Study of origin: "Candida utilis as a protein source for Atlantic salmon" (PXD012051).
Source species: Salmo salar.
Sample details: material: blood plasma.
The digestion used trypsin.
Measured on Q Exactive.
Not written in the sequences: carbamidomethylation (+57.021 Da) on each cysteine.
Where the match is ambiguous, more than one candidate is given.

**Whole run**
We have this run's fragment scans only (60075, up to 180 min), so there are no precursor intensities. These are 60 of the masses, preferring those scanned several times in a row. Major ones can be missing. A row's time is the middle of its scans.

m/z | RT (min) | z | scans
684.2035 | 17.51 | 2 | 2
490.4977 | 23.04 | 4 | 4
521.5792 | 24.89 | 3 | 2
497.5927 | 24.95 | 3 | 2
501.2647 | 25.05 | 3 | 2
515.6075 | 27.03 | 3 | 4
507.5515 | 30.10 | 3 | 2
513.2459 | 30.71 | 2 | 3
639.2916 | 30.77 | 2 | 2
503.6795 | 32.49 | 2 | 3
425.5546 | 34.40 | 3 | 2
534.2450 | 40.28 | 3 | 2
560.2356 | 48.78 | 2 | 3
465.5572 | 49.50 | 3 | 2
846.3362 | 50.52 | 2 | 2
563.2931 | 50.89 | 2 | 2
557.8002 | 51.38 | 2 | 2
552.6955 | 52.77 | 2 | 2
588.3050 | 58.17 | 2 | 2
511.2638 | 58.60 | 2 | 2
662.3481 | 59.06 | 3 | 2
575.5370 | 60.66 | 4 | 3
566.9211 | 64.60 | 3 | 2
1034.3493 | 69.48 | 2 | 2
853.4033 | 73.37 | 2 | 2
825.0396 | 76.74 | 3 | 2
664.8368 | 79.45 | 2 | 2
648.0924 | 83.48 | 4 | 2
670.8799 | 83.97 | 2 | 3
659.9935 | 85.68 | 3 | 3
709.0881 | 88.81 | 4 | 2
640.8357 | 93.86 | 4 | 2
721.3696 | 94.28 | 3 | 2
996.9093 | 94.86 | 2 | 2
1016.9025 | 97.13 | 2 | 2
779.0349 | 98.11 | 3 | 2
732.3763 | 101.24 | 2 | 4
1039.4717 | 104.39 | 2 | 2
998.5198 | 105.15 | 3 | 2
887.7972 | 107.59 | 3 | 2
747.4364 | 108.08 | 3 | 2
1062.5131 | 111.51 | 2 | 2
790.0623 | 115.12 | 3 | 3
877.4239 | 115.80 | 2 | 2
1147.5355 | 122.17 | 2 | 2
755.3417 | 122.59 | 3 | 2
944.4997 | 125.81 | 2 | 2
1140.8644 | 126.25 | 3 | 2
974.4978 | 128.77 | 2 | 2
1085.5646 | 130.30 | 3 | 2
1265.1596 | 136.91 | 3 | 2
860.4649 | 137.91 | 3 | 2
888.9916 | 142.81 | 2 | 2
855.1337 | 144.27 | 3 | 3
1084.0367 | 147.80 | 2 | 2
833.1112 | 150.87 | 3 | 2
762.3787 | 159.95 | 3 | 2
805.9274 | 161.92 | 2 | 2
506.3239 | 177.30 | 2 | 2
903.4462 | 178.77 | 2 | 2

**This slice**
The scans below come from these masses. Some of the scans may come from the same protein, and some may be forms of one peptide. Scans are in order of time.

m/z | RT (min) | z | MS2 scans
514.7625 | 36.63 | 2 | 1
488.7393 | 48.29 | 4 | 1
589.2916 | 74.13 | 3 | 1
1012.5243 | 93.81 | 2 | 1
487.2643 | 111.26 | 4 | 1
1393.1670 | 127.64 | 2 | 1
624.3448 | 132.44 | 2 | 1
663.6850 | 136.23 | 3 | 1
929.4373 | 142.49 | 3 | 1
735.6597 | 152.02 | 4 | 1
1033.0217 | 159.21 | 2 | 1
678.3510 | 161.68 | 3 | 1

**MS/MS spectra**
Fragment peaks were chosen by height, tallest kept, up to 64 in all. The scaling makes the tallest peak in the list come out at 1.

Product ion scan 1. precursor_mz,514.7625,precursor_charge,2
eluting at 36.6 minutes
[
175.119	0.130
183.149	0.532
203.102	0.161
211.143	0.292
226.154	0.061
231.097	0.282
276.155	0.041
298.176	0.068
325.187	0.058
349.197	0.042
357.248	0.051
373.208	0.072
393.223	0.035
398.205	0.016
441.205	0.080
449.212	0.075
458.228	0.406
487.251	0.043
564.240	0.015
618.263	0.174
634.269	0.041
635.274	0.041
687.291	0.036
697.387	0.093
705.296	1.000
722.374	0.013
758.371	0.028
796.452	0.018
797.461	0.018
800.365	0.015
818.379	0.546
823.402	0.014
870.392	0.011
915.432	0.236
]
Best match: IPLSCPEGR
Confidence: very strong
Annotation:
[
175.119	0.130 <y1>
183.149	0.532 <a2>
203.102	0.161 <?>
211.143	0.292 <b2>
226.154	0.061 <?>
231.097	0.282 <?>
276.155	0.041 <?>
298.176	0.068 <internal PLS>
325.187	0.058 <?>
349.197	0.042 <?>
357.248	0.051 <?>
373.208	0.072 <?>
393.223	0.035 <?>
398.205	0.016 <?>
441.205	0.080 <y4-NH3>
449.212	0.075 <y8-H2O++>
458.228	0.406 <?>
487.251	0.043 <?>
564.240	0.015 <?>
618.263	0.174 <y5>
634.269	0.041 <?>
635.274	0.041 <?>
687.291	0.036 <y6-H2O>
697.387	0.093 <?>
705.296	1.000 <y6>
722.374	0.013 <?>
758.371	0.028 <?>
796.452	0.018 <?>
797.461	0.018 <?>
800.365	0.015 <y7-H2O>
818.379	0.546 <y7>
823.402	0.014 <?>
870.392	0.011 <?>
915.432	0.236 <y8>
]

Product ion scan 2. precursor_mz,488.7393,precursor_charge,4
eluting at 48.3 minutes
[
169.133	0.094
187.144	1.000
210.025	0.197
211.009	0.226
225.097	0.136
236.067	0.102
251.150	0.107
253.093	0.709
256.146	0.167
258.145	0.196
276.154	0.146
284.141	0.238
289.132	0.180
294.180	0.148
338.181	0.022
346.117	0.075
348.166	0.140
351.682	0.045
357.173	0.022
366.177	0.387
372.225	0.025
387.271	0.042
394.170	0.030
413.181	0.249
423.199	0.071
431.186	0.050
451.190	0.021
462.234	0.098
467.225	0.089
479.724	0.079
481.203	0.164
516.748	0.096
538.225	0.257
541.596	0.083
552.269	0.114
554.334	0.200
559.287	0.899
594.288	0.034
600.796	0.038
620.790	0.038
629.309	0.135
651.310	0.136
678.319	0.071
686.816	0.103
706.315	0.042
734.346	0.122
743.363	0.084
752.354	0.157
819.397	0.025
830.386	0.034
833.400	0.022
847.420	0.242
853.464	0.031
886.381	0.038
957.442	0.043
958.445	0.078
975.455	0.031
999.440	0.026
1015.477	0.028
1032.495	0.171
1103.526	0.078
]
Best match: TLDHLDGPAGQCKPWEK
Confidence: very strong
Annotation:
[
169.133	0.094 <?>
187.144	1.000 <a2>
210.025	0.197 <?>
211.009	0.226 <?>
225.097	0.136 <internal DH-CO>
236.067	0.102 <?>
251.150	0.107 <internal HL>
253.093	0.709 <internal DH>
256.146	0.167 <internal PW-CO>
258.145	0.196 <y2-H2O>
276.154	0.146 <y2>
284.141	0.238 <internal PW>
289.132	0.180 <internal CK>
294.180	0.148 <?>
338.181	0.022 <?>
346.117	0.075 <internal GQC>
348.166	0.140 <b6++>
351.682	0.045 <?>
357.173	0.022 <?>
366.177	0.387 <internal LDH>
372.225	0.025 <?>
387.271	0.042 <?>
394.170	0.030 <?>
413.181	0.249 <internal PWE>
423.199	0.071 <internal HLDG>
431.186	0.050 <?>
451.190	0.021 <?>
462.234	0.098 <y3>
467.225	0.089 <b4>
479.724	0.079 <y7-NH3++>
481.203	0.164 <internal DHLD>
516.748	0.096 <y8++>
538.225	0.257 <?>
541.596	0.083 <y14+++>
552.269	0.114 <y9++>
554.334	0.200 <?>
559.287	0.899 <y4>
594.288	0.034 <?>
600.796	0.038 <y10++>
620.790	0.038 <y11-NH3++>
629.309	0.135 <y11++>
651.310	0.136 <?>
678.319	0.071 <y12-NH3++>
686.816	0.103 <y12++>
706.315	0.042 <?>
734.346	0.122 <b7-H2O>
743.363	0.084 <y13++>
752.354	0.157 <b7>
819.397	0.025 <?>
830.386	0.034 <y6-NH3>
833.400	0.022 <?>
847.420	0.242 <y6>
853.464	0.031 <?>
886.381	0.038 <?>
957.442	0.043 <y7-H2O>
958.445	0.078 <y7-NH3>
975.455	0.031 <y7>
999.440	0.026 <?>
1015.477	0.028 <y8-NH3>
1032.495	0.171 <y8>
1103.526	0.078 <y9>
]

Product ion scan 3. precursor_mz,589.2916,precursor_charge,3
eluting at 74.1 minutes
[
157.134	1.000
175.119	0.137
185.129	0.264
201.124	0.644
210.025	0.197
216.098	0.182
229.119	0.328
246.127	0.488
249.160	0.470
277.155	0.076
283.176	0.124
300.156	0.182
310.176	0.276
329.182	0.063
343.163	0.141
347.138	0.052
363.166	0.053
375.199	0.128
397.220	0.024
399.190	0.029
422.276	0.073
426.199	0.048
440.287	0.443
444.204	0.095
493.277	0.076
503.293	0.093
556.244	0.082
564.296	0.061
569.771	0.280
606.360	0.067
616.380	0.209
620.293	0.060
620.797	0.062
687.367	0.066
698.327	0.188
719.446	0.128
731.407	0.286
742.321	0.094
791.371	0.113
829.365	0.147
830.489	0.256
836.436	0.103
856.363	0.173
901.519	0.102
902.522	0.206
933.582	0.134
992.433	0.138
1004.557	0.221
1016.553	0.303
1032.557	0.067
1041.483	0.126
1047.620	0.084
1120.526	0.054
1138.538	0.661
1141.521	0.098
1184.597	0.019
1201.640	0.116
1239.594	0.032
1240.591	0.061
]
Best match: ALDLNTPGKNWDMYK
Confidence: very strong
Annotation:
[
157.134	1.000 <a2>
175.119	0.137 <?>
185.129	0.264 <b2>
201.124	0.644 <?>
210.025	0.197 <?>
216.098	0.182 <?>
229.119	0.328 <?>
246.127	0.488 <?>
249.160	0.470 <?>
277.155	0.076 <?>
283.176	0.124 <internal PGK>
300.156	0.182 <b3>
310.176	0.276 <y2>
329.182	0.063 <internal LNT>
343.163	0.141 <internal DLN>
347.138	0.052 <?>
363.166	0.053 <?>
375.199	0.128 <?>
397.220	0.024 <internal PGKN>
399.190	0.029 <?>
422.276	0.073 <?>
426.199	0.048 <?>
440.287	0.443 <?>
444.204	0.095 <?>
493.277	0.076 <?>
503.293	0.093 <?>
556.244	0.082 <y4>
564.296	0.061 <?>
569.771	0.280 <y9++>
606.360	0.067 <?>
616.380	0.209 <?>
620.293	0.060 <y10++>
620.797	0.062 <y10++ isotope>
687.367	0.066 <?>
698.327	0.188 <internal PGKNWD>
719.446	0.128 <?>
731.407	0.286 <?>
742.321	0.094 <y5>
791.371	0.113 <y13++>
829.365	0.147 <?>
830.489	0.256 <?>
836.436	0.103 <?>
856.363	0.173 <y6>
901.519	0.102 <?>
902.522	0.206 <?>
933.582	0.134 <?>
992.433	0.138 <?>
1004.557	0.221 <?>
1016.553	0.303 <?>
1032.557	0.067 <?>
1041.483	0.126 <y8>
1047.620	0.084 <?>
1120.526	0.054 <y9-H2O>
1138.538	0.661 <y9>
1141.521	0.098 <?>
1184.597	0.019 <?>
1201.640	0.116 <?>
1239.594	0.032 <y10>
1240.591	0.061 <?>
]

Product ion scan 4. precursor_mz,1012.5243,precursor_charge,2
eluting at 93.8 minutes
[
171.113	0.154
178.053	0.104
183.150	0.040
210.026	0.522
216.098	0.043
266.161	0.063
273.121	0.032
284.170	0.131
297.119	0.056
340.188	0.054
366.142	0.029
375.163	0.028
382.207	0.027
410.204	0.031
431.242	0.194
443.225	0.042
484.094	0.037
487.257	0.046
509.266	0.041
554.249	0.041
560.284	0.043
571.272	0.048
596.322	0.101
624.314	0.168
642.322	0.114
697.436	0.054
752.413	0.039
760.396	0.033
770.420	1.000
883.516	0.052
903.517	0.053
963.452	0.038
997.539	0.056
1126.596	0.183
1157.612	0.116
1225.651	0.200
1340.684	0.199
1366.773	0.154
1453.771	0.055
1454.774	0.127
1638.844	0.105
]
Best match: GLSQGGALDVENIPLEFHK
Confidence: very strong
Annotation:
[
171.113	0.154 <b2>
178.053	0.104 <?>
183.150	0.040 <?>
210.026	0.522 <?>
216.098	0.043 <internal SQ>
266.161	0.063 <y2-H2O>
273.121	0.032 <internal SQG>
284.170	0.131 <y2>
297.119	0.056 <?>
340.188	0.054 <internal PLE>
366.142	0.029 <?>
375.163	0.028 <?>
382.207	0.027 <?>
410.204	0.031 <?>
431.242	0.194 <y3>
443.225	0.042 <b5>
484.094	0.037 <?>
487.257	0.046 <internal PLEF>
509.266	0.041 <?>
554.249	0.041 <b7-NH3>
560.284	0.043 <y4>
571.272	0.048 <?>
596.322	0.101 <?>
624.314	0.168 <internal PLEFH>
642.322	0.114 <?>
697.436	0.054 <?>
752.413	0.039 <y6-H2O>
760.396	0.033 <?>
770.420	1.000 <y6>
883.516	0.052 <y7>
903.517	0.053 <?>
963.452	0.038 <?>
997.539	0.056 <y8>
1126.596	0.183 <y9>
1157.612	0.116 <?>
1225.651	0.200 <y10>
1340.684	0.199 <y11>
1366.773	0.154 <?>
1453.771	0.055 <y12>
1454.774	0.127 <?>
1638.844	0.105 <y15>
]

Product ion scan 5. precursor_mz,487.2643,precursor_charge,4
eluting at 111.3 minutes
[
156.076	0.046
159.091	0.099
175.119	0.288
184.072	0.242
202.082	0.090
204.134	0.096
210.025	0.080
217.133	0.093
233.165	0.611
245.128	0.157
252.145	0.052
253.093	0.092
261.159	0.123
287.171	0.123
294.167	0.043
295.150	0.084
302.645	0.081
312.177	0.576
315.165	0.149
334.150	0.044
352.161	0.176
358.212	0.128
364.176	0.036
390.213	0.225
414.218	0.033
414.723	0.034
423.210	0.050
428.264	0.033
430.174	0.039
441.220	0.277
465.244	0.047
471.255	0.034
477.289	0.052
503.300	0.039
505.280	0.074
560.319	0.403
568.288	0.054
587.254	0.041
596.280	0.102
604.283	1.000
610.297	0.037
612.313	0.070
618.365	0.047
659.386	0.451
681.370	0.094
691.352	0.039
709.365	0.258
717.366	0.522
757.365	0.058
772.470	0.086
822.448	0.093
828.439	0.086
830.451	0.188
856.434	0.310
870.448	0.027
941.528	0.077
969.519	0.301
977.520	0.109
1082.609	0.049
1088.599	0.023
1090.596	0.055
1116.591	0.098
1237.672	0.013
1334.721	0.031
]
Best match: FIVDHPFLFLIYEHR
Confidence: very strong
Annotation:
[
156.076	0.046 <?>
159.091	0.099 <?>
175.119	0.288 <y1>
184.072	0.242 <?>
202.082	0.090 <?>
204.134	0.096 <?>
210.025	0.080 <?>
217.133	0.093 <internal PF-CO>
233.165	0.611 <a2>
245.128	0.157 <internal PF>
252.145	0.052 <?>
253.093	0.092 <internal DH>
261.159	0.123 <b2>
287.171	0.123 <?>
294.167	0.043 <y2-H2O>
295.150	0.084 <y2-NH3>
302.645	0.081 <y4++>
312.177	0.576 <y2>
315.165	0.149 <?>
334.150	0.044 <?>
352.161	0.176 <internal VDH>
358.212	0.128 <internal PFL>
364.176	0.036 <?>
390.213	0.225 <?>
414.218	0.033 <?>
414.723	0.034 <?>
423.210	0.050 <y3-H2O>
428.264	0.033 <?>
430.174	0.039 <internal YEH>
441.220	0.277 <y3>
465.244	0.047 <internal IVDH>
471.255	0.034 <?>
477.289	0.052 <?>
503.300	0.039 <?>
505.280	0.074 <internal PFLF>
560.319	0.403 <?>
568.288	0.054 <?>
587.254	0.041 <y4-NH3>
596.280	0.102 <?>
604.283	1.000 <y4>
610.297	0.037 <?>
612.313	0.070 <b5>
618.365	0.047 <internal PFLFL>
659.386	0.451 <?>
681.370	0.094 <a6>
691.352	0.039 <b6-H2O>
709.365	0.258 <b6>
717.366	0.522 <y5>
757.365	0.058 <?>
772.470	0.086 <?>
822.448	0.093 <?>
828.439	0.086 <a7>
830.451	0.188 <y6>
856.434	0.310 <b7>
870.448	0.027 <?>
941.528	0.077 <a8>
969.519	0.301 <b8>
977.520	0.109 <y7>
1082.609	0.049 <?>
1088.599	0.023 <a9>
1090.596	0.055 <y8>
1116.591	0.098 <b9>
1237.672	0.013 <y9>
1334.721	0.031 <y10>
]

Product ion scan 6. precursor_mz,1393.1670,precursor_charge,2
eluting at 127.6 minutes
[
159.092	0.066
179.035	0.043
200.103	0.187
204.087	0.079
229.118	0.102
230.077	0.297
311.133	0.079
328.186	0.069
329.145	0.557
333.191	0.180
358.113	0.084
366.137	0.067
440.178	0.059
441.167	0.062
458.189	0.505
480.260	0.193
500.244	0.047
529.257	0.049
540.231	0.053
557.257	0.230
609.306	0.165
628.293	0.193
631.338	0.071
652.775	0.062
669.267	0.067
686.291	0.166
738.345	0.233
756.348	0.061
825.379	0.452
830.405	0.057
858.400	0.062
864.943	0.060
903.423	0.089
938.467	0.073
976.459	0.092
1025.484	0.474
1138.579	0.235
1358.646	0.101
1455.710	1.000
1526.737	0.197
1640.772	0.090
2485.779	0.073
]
Best match: NDVEVAQFQNNAPGYLSLSEEFWK
Confidence: strong
Annotation:
[
159.092	0.066 <immonium W>
179.035	0.043 <?>
200.103	0.187 <internal AQ>
204.087	0.079 <?>
229.118	0.102 <internal VE>
230.077	0.297 <b2>
311.133	0.079 <b3-H2O>
328.186	0.069 <internal VEV>
329.145	0.557 <b3>
333.191	0.180 <y2>
358.113	0.084 <?>
366.137	0.067 <?>
440.178	0.059 <b4-H2O>
441.167	0.062 <b4-NH3>
458.189	0.505 <b4>
480.260	0.193 <y3>
500.244	0.047 <?>
529.257	0.049 <?>
540.231	0.053 <b5-NH3>
557.257	0.230 <b5>
609.306	0.165 <y4>
628.293	0.193 <b6>
631.338	0.071 <?>
652.775	0.062 <?>
669.267	0.067 <?>
686.291	0.166 <?>
738.345	0.233 <y5>
756.348	0.061 <b7>
825.379	0.452 <y6>
830.405	0.057 <?>
858.400	0.062 <?>
864.943	0.060 <?>
903.423	0.089 <b8>
938.467	0.073 <y7>
976.459	0.092 <?>
1025.484	0.474 <y8>
1138.579	0.235 <y9>
1358.646	0.101 <y11>
1455.710	1.000 <y12>
1526.737	0.197 <y13>
1640.772	0.090 <y14>
2485.779	0.073 <?>
]

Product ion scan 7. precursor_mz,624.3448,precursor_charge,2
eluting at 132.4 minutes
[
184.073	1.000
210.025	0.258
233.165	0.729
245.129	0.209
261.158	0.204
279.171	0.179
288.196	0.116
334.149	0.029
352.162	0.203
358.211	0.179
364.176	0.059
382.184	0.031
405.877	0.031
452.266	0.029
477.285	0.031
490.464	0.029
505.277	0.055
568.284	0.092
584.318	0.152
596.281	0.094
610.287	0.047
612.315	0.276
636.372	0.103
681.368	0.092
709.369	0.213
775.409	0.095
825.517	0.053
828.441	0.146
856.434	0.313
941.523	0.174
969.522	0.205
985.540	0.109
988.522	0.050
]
Compared with scan 5, this peptide measures about 698.35 Da lighter. Shared peaks include that scan's b2, b5, b6, b7 and b8. Shifted by that mass: that scan's y7 to 279.171 (y2 here), y10 to 636.372 (y5 here).
Best match: FIVDHPFLFL
Confidence: very strong
Annotation:
[
184.073	1.000 <?>
210.025	0.258 <?>
233.165	0.729 <a2>
245.129	0.209 <?>
261.158	0.204 <b2>
279.171	0.179 <y2>
288.196	0.116 <?>
334.149	0.029 <?>
352.162	0.203 <internal VDH>
358.211	0.179 <internal PFL>
364.176	0.059 <?>
382.184	0.031 <?>
405.877	0.031 <?>
452.266	0.029 <?>
477.285	0.031 <?>
490.464	0.029 <?>
505.277	0.055 <?>
568.284	0.092 <?>
584.318	0.152 <a5>
596.281	0.094 <?>
610.287	0.047 <?>
612.315	0.276 <b5>
636.372	0.103 <y5>
681.368	0.092 <a6>
709.369	0.213 <b6>
775.409	0.095 <?>
825.517	0.053 <?>
828.441	0.146 <a7>
856.434	0.313 <b7>
941.523	0.174 <a8>
969.522	0.205 <b8>
985.540	0.109 <?>
988.522	0.050 <?>
]

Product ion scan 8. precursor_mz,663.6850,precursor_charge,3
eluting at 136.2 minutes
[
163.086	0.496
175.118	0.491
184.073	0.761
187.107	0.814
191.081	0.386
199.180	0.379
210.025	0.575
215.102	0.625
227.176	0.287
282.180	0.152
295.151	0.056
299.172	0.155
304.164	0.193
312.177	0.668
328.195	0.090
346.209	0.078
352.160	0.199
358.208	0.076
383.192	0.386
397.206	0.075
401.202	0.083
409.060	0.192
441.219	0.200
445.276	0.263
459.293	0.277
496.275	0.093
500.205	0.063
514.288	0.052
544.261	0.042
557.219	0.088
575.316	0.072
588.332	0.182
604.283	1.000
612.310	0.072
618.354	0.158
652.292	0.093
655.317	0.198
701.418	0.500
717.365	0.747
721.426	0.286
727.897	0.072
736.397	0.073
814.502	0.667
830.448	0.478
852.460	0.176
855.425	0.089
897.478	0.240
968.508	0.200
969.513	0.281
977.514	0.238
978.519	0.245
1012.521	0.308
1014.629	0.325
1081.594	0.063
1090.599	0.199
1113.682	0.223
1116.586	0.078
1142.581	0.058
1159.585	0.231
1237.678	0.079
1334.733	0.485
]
Compared with scan 5, the neutral mass is about 43.01 Da heavier. Shared peaks include that scan's y3, y4, y5, y6, y7, y8, y9 and y10. Moved by the same mass: scan 5's b2 to 304.164, b5 to 655.317, b8 to 1012.521, b9 to 1159.585.
Best match: (+43.01)-FIVDHPFLFLIYEHR
Confidence: strong
Annotation:
[
163.086	0.496 <a1>
175.118	0.491 <y1>
184.073	0.761 <?>
187.107	0.814 <internal VD-CO>
191.081	0.386 <b1>
199.180	0.379 <internal LI-CO>
210.025	0.575 <?>
215.102	0.625 <internal VD>
227.176	0.287 <internal LI>
282.180	0.152 <?>
295.151	0.056 <y2-NH3>
299.172	0.155 <?>
304.164	0.193 <b2>
312.177	0.668 <y2>
328.195	0.090 <?>
346.209	0.078 <?>
352.160	0.199 <internal VDH>
358.208	0.076 <?>
383.192	0.386 <?>
397.206	0.075 <?>
401.202	0.083 <?>
409.060	0.192 <?>
441.219	0.200 <y3>
445.276	0.263 <?>
459.293	0.277 <?>
496.275	0.093 <?>
500.205	0.063 <?>
514.288	0.052 <?>
544.261	0.042 <?>
557.219	0.088 <?>
575.316	0.072 <?>
588.332	0.182 <?>
604.283	1.000 <y4>
612.310	0.072 <?>
618.354	0.158 <?>
652.292	0.093 <?>
655.317	0.198 <b5>
701.418	0.500 <?>
717.365	0.747 <y5>
721.426	0.286 <?>
727.897	0.072 <?>
736.397	0.073 <y11++>
814.502	0.667 <?>
830.448	0.478 <y6>
852.460	0.176 <?>
855.425	0.089 <?>
897.478	0.240 <?>
968.508	0.200 <?>
969.513	0.281 <?>
977.514	0.238 <y7>
978.519	0.245 <y7 isotope>
1012.521	0.308 <b8>
1014.629	0.325 <?>
1081.594	0.063 <?>
1090.599	0.199 <y8>
1113.682	0.223 <?>
1116.586	0.078 <?>
1142.581	0.058 <?>
1159.585	0.231 <b9>
1237.678	0.079 <y9>
1334.733	0.485 <y10>
]

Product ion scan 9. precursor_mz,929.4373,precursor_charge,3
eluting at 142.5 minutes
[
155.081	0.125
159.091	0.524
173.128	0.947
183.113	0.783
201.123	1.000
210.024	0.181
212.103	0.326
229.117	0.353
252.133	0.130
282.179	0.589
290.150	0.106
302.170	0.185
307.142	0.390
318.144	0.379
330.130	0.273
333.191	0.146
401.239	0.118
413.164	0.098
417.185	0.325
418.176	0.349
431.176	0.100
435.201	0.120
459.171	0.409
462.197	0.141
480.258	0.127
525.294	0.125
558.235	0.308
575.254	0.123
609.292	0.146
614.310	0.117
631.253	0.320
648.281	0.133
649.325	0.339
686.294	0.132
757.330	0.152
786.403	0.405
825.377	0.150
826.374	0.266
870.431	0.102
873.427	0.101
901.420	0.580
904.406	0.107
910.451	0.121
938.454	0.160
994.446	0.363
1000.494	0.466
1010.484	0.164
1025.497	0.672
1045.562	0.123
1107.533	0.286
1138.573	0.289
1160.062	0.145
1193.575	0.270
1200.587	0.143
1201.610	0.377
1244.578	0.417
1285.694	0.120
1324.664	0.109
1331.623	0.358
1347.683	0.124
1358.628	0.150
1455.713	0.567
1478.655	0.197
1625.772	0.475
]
Against scan 6, the neutral mass is about 0.97 Da heavier. Recurring here: scan 6's y2, y3, y4, y6, y7, y8, y9 and y12. Moved by the same mass: scan 6's b4 to 459.171, b5 to 558.235, b7 to 757.330, b8 to 904.406.
Best match: N(+0.98)DVEVAQFQNNAPGYLSLSEEFWK
Confidence: strong
Annotation:
[
155.081	0.125 <?>
159.091	0.524 <immonium W>
173.128	0.947 <?>
183.113	0.783 <?>
201.123	1.000 <?>
210.024	0.181 <?>
212.103	0.326 <?>
229.117	0.353 <?>
252.133	0.130 <?>
282.179	0.589 <?>
290.150	0.106 <?>
302.170	0.185 <?>
307.142	0.390 <?>
318.144	0.379 <internal PGY>
330.130	0.273 <b3>
333.191	0.146 <y2>
401.239	0.118 <internal LSLS>
413.164	0.098 <?>
417.185	0.325 <?>
418.176	0.349 <?>
431.176	0.100 <a4>
435.201	0.120 <?>
459.171	0.409 <b4>
462.197	0.141 <?>
480.258	0.127 <y3>
525.294	0.125 <?>
558.235	0.308 <b5>
575.254	0.123 <?>
609.292	0.146 <y4>
614.310	0.117 <?>
631.253	0.320 <?>
648.281	0.133 <?>
649.325	0.339 <?>
686.294	0.132 <?>
757.330	0.152 <b7>
786.403	0.405 <?>
825.377	0.150 <y6>
826.374	0.266 <?>
870.431	0.102 <?>
873.427	0.101 <?>
901.420	0.580 <?>
904.406	0.107 <b8>
910.451	0.121 <?>
938.454	0.160 <y7>
994.446	0.363 <?>
1000.494	0.466 <?>
1010.484	0.164 <?>
1025.497	0.672 <y8>
1045.562	0.123 <?>
1107.533	0.286 <?>
1138.573	0.289 <y9>
1160.062	0.145 <?>
1193.575	0.270 <?>
1200.587	0.143 <?>
1201.610	0.377 <?>
1244.578	0.417 <?>
1285.694	0.120 <?>
1324.664	0.109 <?>
1331.623	0.358 <?>
1347.683	0.124 <?>
1358.628	0.150 <?>
1455.713	0.567 <y12>
1478.655	0.197 <?>
1625.772	0.475 <?>
]

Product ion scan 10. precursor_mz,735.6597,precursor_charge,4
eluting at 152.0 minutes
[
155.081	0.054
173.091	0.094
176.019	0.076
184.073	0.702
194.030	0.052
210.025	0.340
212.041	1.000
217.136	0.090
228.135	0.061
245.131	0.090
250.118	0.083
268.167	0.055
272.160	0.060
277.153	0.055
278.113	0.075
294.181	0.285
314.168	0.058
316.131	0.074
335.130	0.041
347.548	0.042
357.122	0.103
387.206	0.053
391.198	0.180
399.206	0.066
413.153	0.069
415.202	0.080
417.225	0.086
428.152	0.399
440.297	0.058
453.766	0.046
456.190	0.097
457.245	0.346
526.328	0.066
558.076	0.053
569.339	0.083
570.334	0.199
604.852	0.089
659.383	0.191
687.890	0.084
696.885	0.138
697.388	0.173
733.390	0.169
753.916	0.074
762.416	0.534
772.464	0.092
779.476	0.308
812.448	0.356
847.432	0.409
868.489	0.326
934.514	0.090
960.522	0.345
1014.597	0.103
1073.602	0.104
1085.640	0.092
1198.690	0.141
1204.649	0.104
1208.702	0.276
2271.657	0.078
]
Best match: GLIREPLKSVDPSMVLMLLNYLYFK
Confidence: very strong
Annotation:
[
155.081	0.054 <?>
173.091	0.094 <?>
176.019	0.076 <?>
184.073	0.702 <?>
194.030	0.052 <?>
210.025	0.340 <?>
212.041	1.000 <?>
217.136	0.090 <internal LM-CO>
228.135	0.061 <internal LN>
245.131	0.090 <internal LM>
250.118	0.083 <internal NY-CO>
268.167	0.055 <?>
272.160	0.060 <?>
277.153	0.055 <y2-NH3>
278.113	0.075 <internal NY>
294.181	0.285 <y2>
314.168	0.058 <?>
316.131	0.074 <internal PSM>
335.130	0.041 <?>
347.548	0.042 <?>
357.122	0.103 <?>
387.206	0.053 <?>
391.198	0.180 <internal LNY>
399.206	0.066 <?>
413.153	0.069 <?>
415.202	0.080 <internal PSMV>
417.225	0.086 <?>
428.152	0.399 <?>
440.297	0.058 <b4>
453.766	0.046 <?>
456.190	0.097 <?>
457.245	0.346 <y3>
526.328	0.066 <?>
558.076	0.053 <?>
569.339	0.083 <b5>
570.334	0.199 <y4>
604.852	0.089 <b11++>
659.383	0.191 <?>
687.890	0.084 <b13-H2O++>
696.885	0.138 <?>
697.388	0.173 <?>
733.390	0.169 <y5>
753.916	0.074 <?>
762.416	0.534 <b14++>
772.464	0.092 <?>
779.476	0.308 <b7>
812.448	0.356 <?>
847.432	0.409 <y6>
868.489	0.326 <b16++>
934.514	0.090 <?>
960.522	0.345 <y7>
1014.597	0.103 <?>
1073.602	0.104 <y8>
1085.640	0.092 <?>
1198.690	0.141 <?>
1204.649	0.104 <y9>
1208.702	0.276 <b11>
2271.657	0.078 <?>
]

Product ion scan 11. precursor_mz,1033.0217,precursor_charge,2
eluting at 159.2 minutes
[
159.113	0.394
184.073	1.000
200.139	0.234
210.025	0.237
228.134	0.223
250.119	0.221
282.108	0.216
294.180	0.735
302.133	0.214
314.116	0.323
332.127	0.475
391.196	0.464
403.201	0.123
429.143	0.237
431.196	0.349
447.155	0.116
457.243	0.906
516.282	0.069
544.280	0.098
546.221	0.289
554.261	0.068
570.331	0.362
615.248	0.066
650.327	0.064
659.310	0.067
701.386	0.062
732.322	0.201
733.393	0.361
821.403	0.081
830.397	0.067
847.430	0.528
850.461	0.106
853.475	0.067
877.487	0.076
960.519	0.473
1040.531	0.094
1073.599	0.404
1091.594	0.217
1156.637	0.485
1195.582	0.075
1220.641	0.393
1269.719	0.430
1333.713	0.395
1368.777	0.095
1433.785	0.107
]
Relative to scan 10, the neutral mass is about 874.58 Da lighter. Recurring here: scan 10's y2, y3, y4, y5, y6, y7 and y8.
Best match: SVDPSM(+15.99)VLM(+15.99)LLNYLYFK
Confidence: very strong
Annotation:
[
159.113	0.394 <a2>
184.073	1.000 <?>
200.139	0.234 <internal LN-CO>
210.025	0.237 <?>
228.134	0.223 <internal LN>
250.119	0.221 <?>
282.108	0.216 <?>
294.180	0.735 <y2>
302.133	0.214 <b3>
314.116	0.323 <internal PSM(+15.99)-H2O>
332.127	0.475 <internal PSM(+15.99)>
391.196	0.464 <internal LNY>
403.201	0.123 <?>
429.143	0.237 <?>
431.196	0.349 <internal PSM(+15.99)V>
447.155	0.116 <internal DPSM(+15.99)>
457.243	0.906 <y3>
516.282	0.069 <?>
544.280	0.098 <internal PSM(+15.99)VL>
546.221	0.289 <?>
554.261	0.068 <internal NYLY>
570.331	0.362 <y4>
615.248	0.066 <b6-H2O>
650.327	0.064 <?>
659.310	0.067 <?>
701.386	0.062 <?>
732.322	0.201 <b7>
733.393	0.361 <y5>
821.403	0.081 <?>
830.397	0.067 <y6-NH3>
847.430	0.528 <y6>
850.461	0.106 <?>
853.475	0.067 <?>
877.487	0.076 <?>
960.519	0.473 <y7>
1040.531	0.094 <?>
1073.599	0.404 <y8>
1091.594	0.217 <?>
1156.637	0.485 <y9-CH4SO>
1195.582	0.075 <?>
1220.641	0.393 <y9>
1269.719	0.430 <y10-CH4SO>
1333.713	0.395 <y10>
1368.777	0.095 <?>
1433.785	0.107 <?>
]

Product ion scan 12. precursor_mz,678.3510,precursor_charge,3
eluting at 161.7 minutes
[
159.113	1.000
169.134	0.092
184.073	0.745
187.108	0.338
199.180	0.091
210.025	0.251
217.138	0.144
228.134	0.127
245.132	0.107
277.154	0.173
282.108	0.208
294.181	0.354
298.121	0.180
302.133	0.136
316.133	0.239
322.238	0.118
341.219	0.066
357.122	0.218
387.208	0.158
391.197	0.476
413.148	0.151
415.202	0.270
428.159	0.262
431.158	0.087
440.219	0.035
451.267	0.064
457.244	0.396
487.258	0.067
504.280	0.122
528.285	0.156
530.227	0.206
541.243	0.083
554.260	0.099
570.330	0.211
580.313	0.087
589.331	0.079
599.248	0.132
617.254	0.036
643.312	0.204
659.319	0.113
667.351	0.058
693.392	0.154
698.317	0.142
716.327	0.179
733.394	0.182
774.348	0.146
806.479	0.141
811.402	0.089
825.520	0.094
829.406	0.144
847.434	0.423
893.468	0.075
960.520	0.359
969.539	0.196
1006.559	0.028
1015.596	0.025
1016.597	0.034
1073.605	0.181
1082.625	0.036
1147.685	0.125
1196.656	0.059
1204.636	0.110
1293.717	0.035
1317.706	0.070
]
Against scan 11, the neutral mass is about 32.00 Da lighter. The peaks in common include that scan's b3, y2, y3, y4, y5, y6, y7 and y8.
Best match: SVDPSMVLMLLNYLYFK
Confidence: strong
Annotation:
[
159.113	1.000 <a2>
169.134	0.092 <?>
184.073	0.745 <?>
187.108	0.338 <b2>
199.180	0.091 <?>
210.025	0.251 <?>
217.138	0.144 <internal LM-CO>
228.134	0.127 <internal LN>
245.132	0.107 <internal LM>
277.154	0.173 <y2-NH3>
282.108	0.208 <?>
294.181	0.354 <y2>
298.121	0.180 <internal PSM-H2O>
302.133	0.136 <b3>
316.133	0.239 <internal PSM>
322.238	0.118 <?>
341.219	0.066 <internal LLN>
357.122	0.218 <?>
387.208	0.158 <?>
391.197	0.476 <internal LNY>
413.148	0.151 <?>
415.202	0.270 <internal PSMV>
428.159	0.262 <?>
431.158	0.087 <internal DPSM>
440.219	0.035 <y3-NH3>
451.267	0.064 <?>
457.244	0.396 <y3>
487.258	0.067 <?>
504.280	0.122 <internal LLNY>
528.285	0.156 <internal PSMVL>
530.227	0.206 <?>
541.243	0.083 <?>
554.260	0.099 <internal NYLY>
570.330	0.211 <y4>
580.313	0.087 <?>
589.331	0.079 <?>
599.248	0.132 <b6-H2O>
617.254	0.036 <b6>
643.312	0.204 <?>
659.319	0.113 <?>
667.351	0.058 <?>
693.392	0.154 <?>
698.317	0.142 <b7-H2O>
716.327	0.179 <b7>
733.394	0.182 <y5>
774.348	0.146 <?>
806.479	0.141 <?>
811.402	0.089 <b8-H2O>
825.520	0.094 <?>
829.406	0.144 <b8>
847.434	0.423 <y6>
893.468	0.075 <?>
960.520	0.359 <y7>
969.539	0.196 <?>
1006.559	0.028 <?>
1015.596	0.025 <?>
1016.597	0.034 <?>
1073.605	0.181 <y8>
1082.625	0.036 <?>
1147.685	0.125 <?>
1196.656	0.059 <?>
1204.636	0.110 <y9>
1293.717	0.035 <?>
1317.706	0.070 <y10>
]

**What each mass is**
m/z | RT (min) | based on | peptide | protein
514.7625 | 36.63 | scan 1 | IPLSCPEGR | CO7
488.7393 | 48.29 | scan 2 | TLDHLDGPAGQCKPWEK | CO7
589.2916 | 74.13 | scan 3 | ALDLNTPGKNWDMYK | CO7
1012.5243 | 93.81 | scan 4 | GLSQGGALDVENIPLEFHK | Heparin cofactor 2 (A0A1S3NM66)
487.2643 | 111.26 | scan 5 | FIVDHPFLFLIYEHR | Heparin cofactor 2 (A0A1S3NM66)
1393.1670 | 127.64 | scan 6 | NDVEVAQFQNNAPGYLSLSEEFWK | CO7
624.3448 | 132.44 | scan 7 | FIVDHPFLFL | Heparin cofactor 2 (A0A1S3NM66)
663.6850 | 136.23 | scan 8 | (+43.01)-FIVDHPFLFLIYEHR | Heparin cofactor 2 (A0A1S3NM66)
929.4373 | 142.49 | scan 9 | N(+0.98)DVEVAQFQNNAPGYLSLSEEFWK | CO7
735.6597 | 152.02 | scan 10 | GLIREPLKSVDPSMVLMLLNYLYFK | Heparin cofactor 2 (A0A1S3NM66)
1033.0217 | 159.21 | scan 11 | SVDPSM(+15.99)VLM(+15.99)LLNYLYFK | Heparin cofactor 2 (A0A1S3NM66)
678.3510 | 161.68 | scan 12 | SVDPSMVLMLLNYLYFK | Heparin cofactor 2 (A0A1S3NM66)

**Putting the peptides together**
- Scans 1, 2, 3, 6 and 9: 4 peptides of Complement component C7 (CO7, B5X0R1). These scans cover residues 249-272, 387-401, 653-661 and 692-708 of its 845 residues.
- Scans 4, 5, 7, 8, 10, 11 and 12: 5 peptides of Heparin cofactor 2 (LOC106580206, A0A1S3NM66). These scans cover residues 45-63, 286-310 and 483-497 of its 513 residues.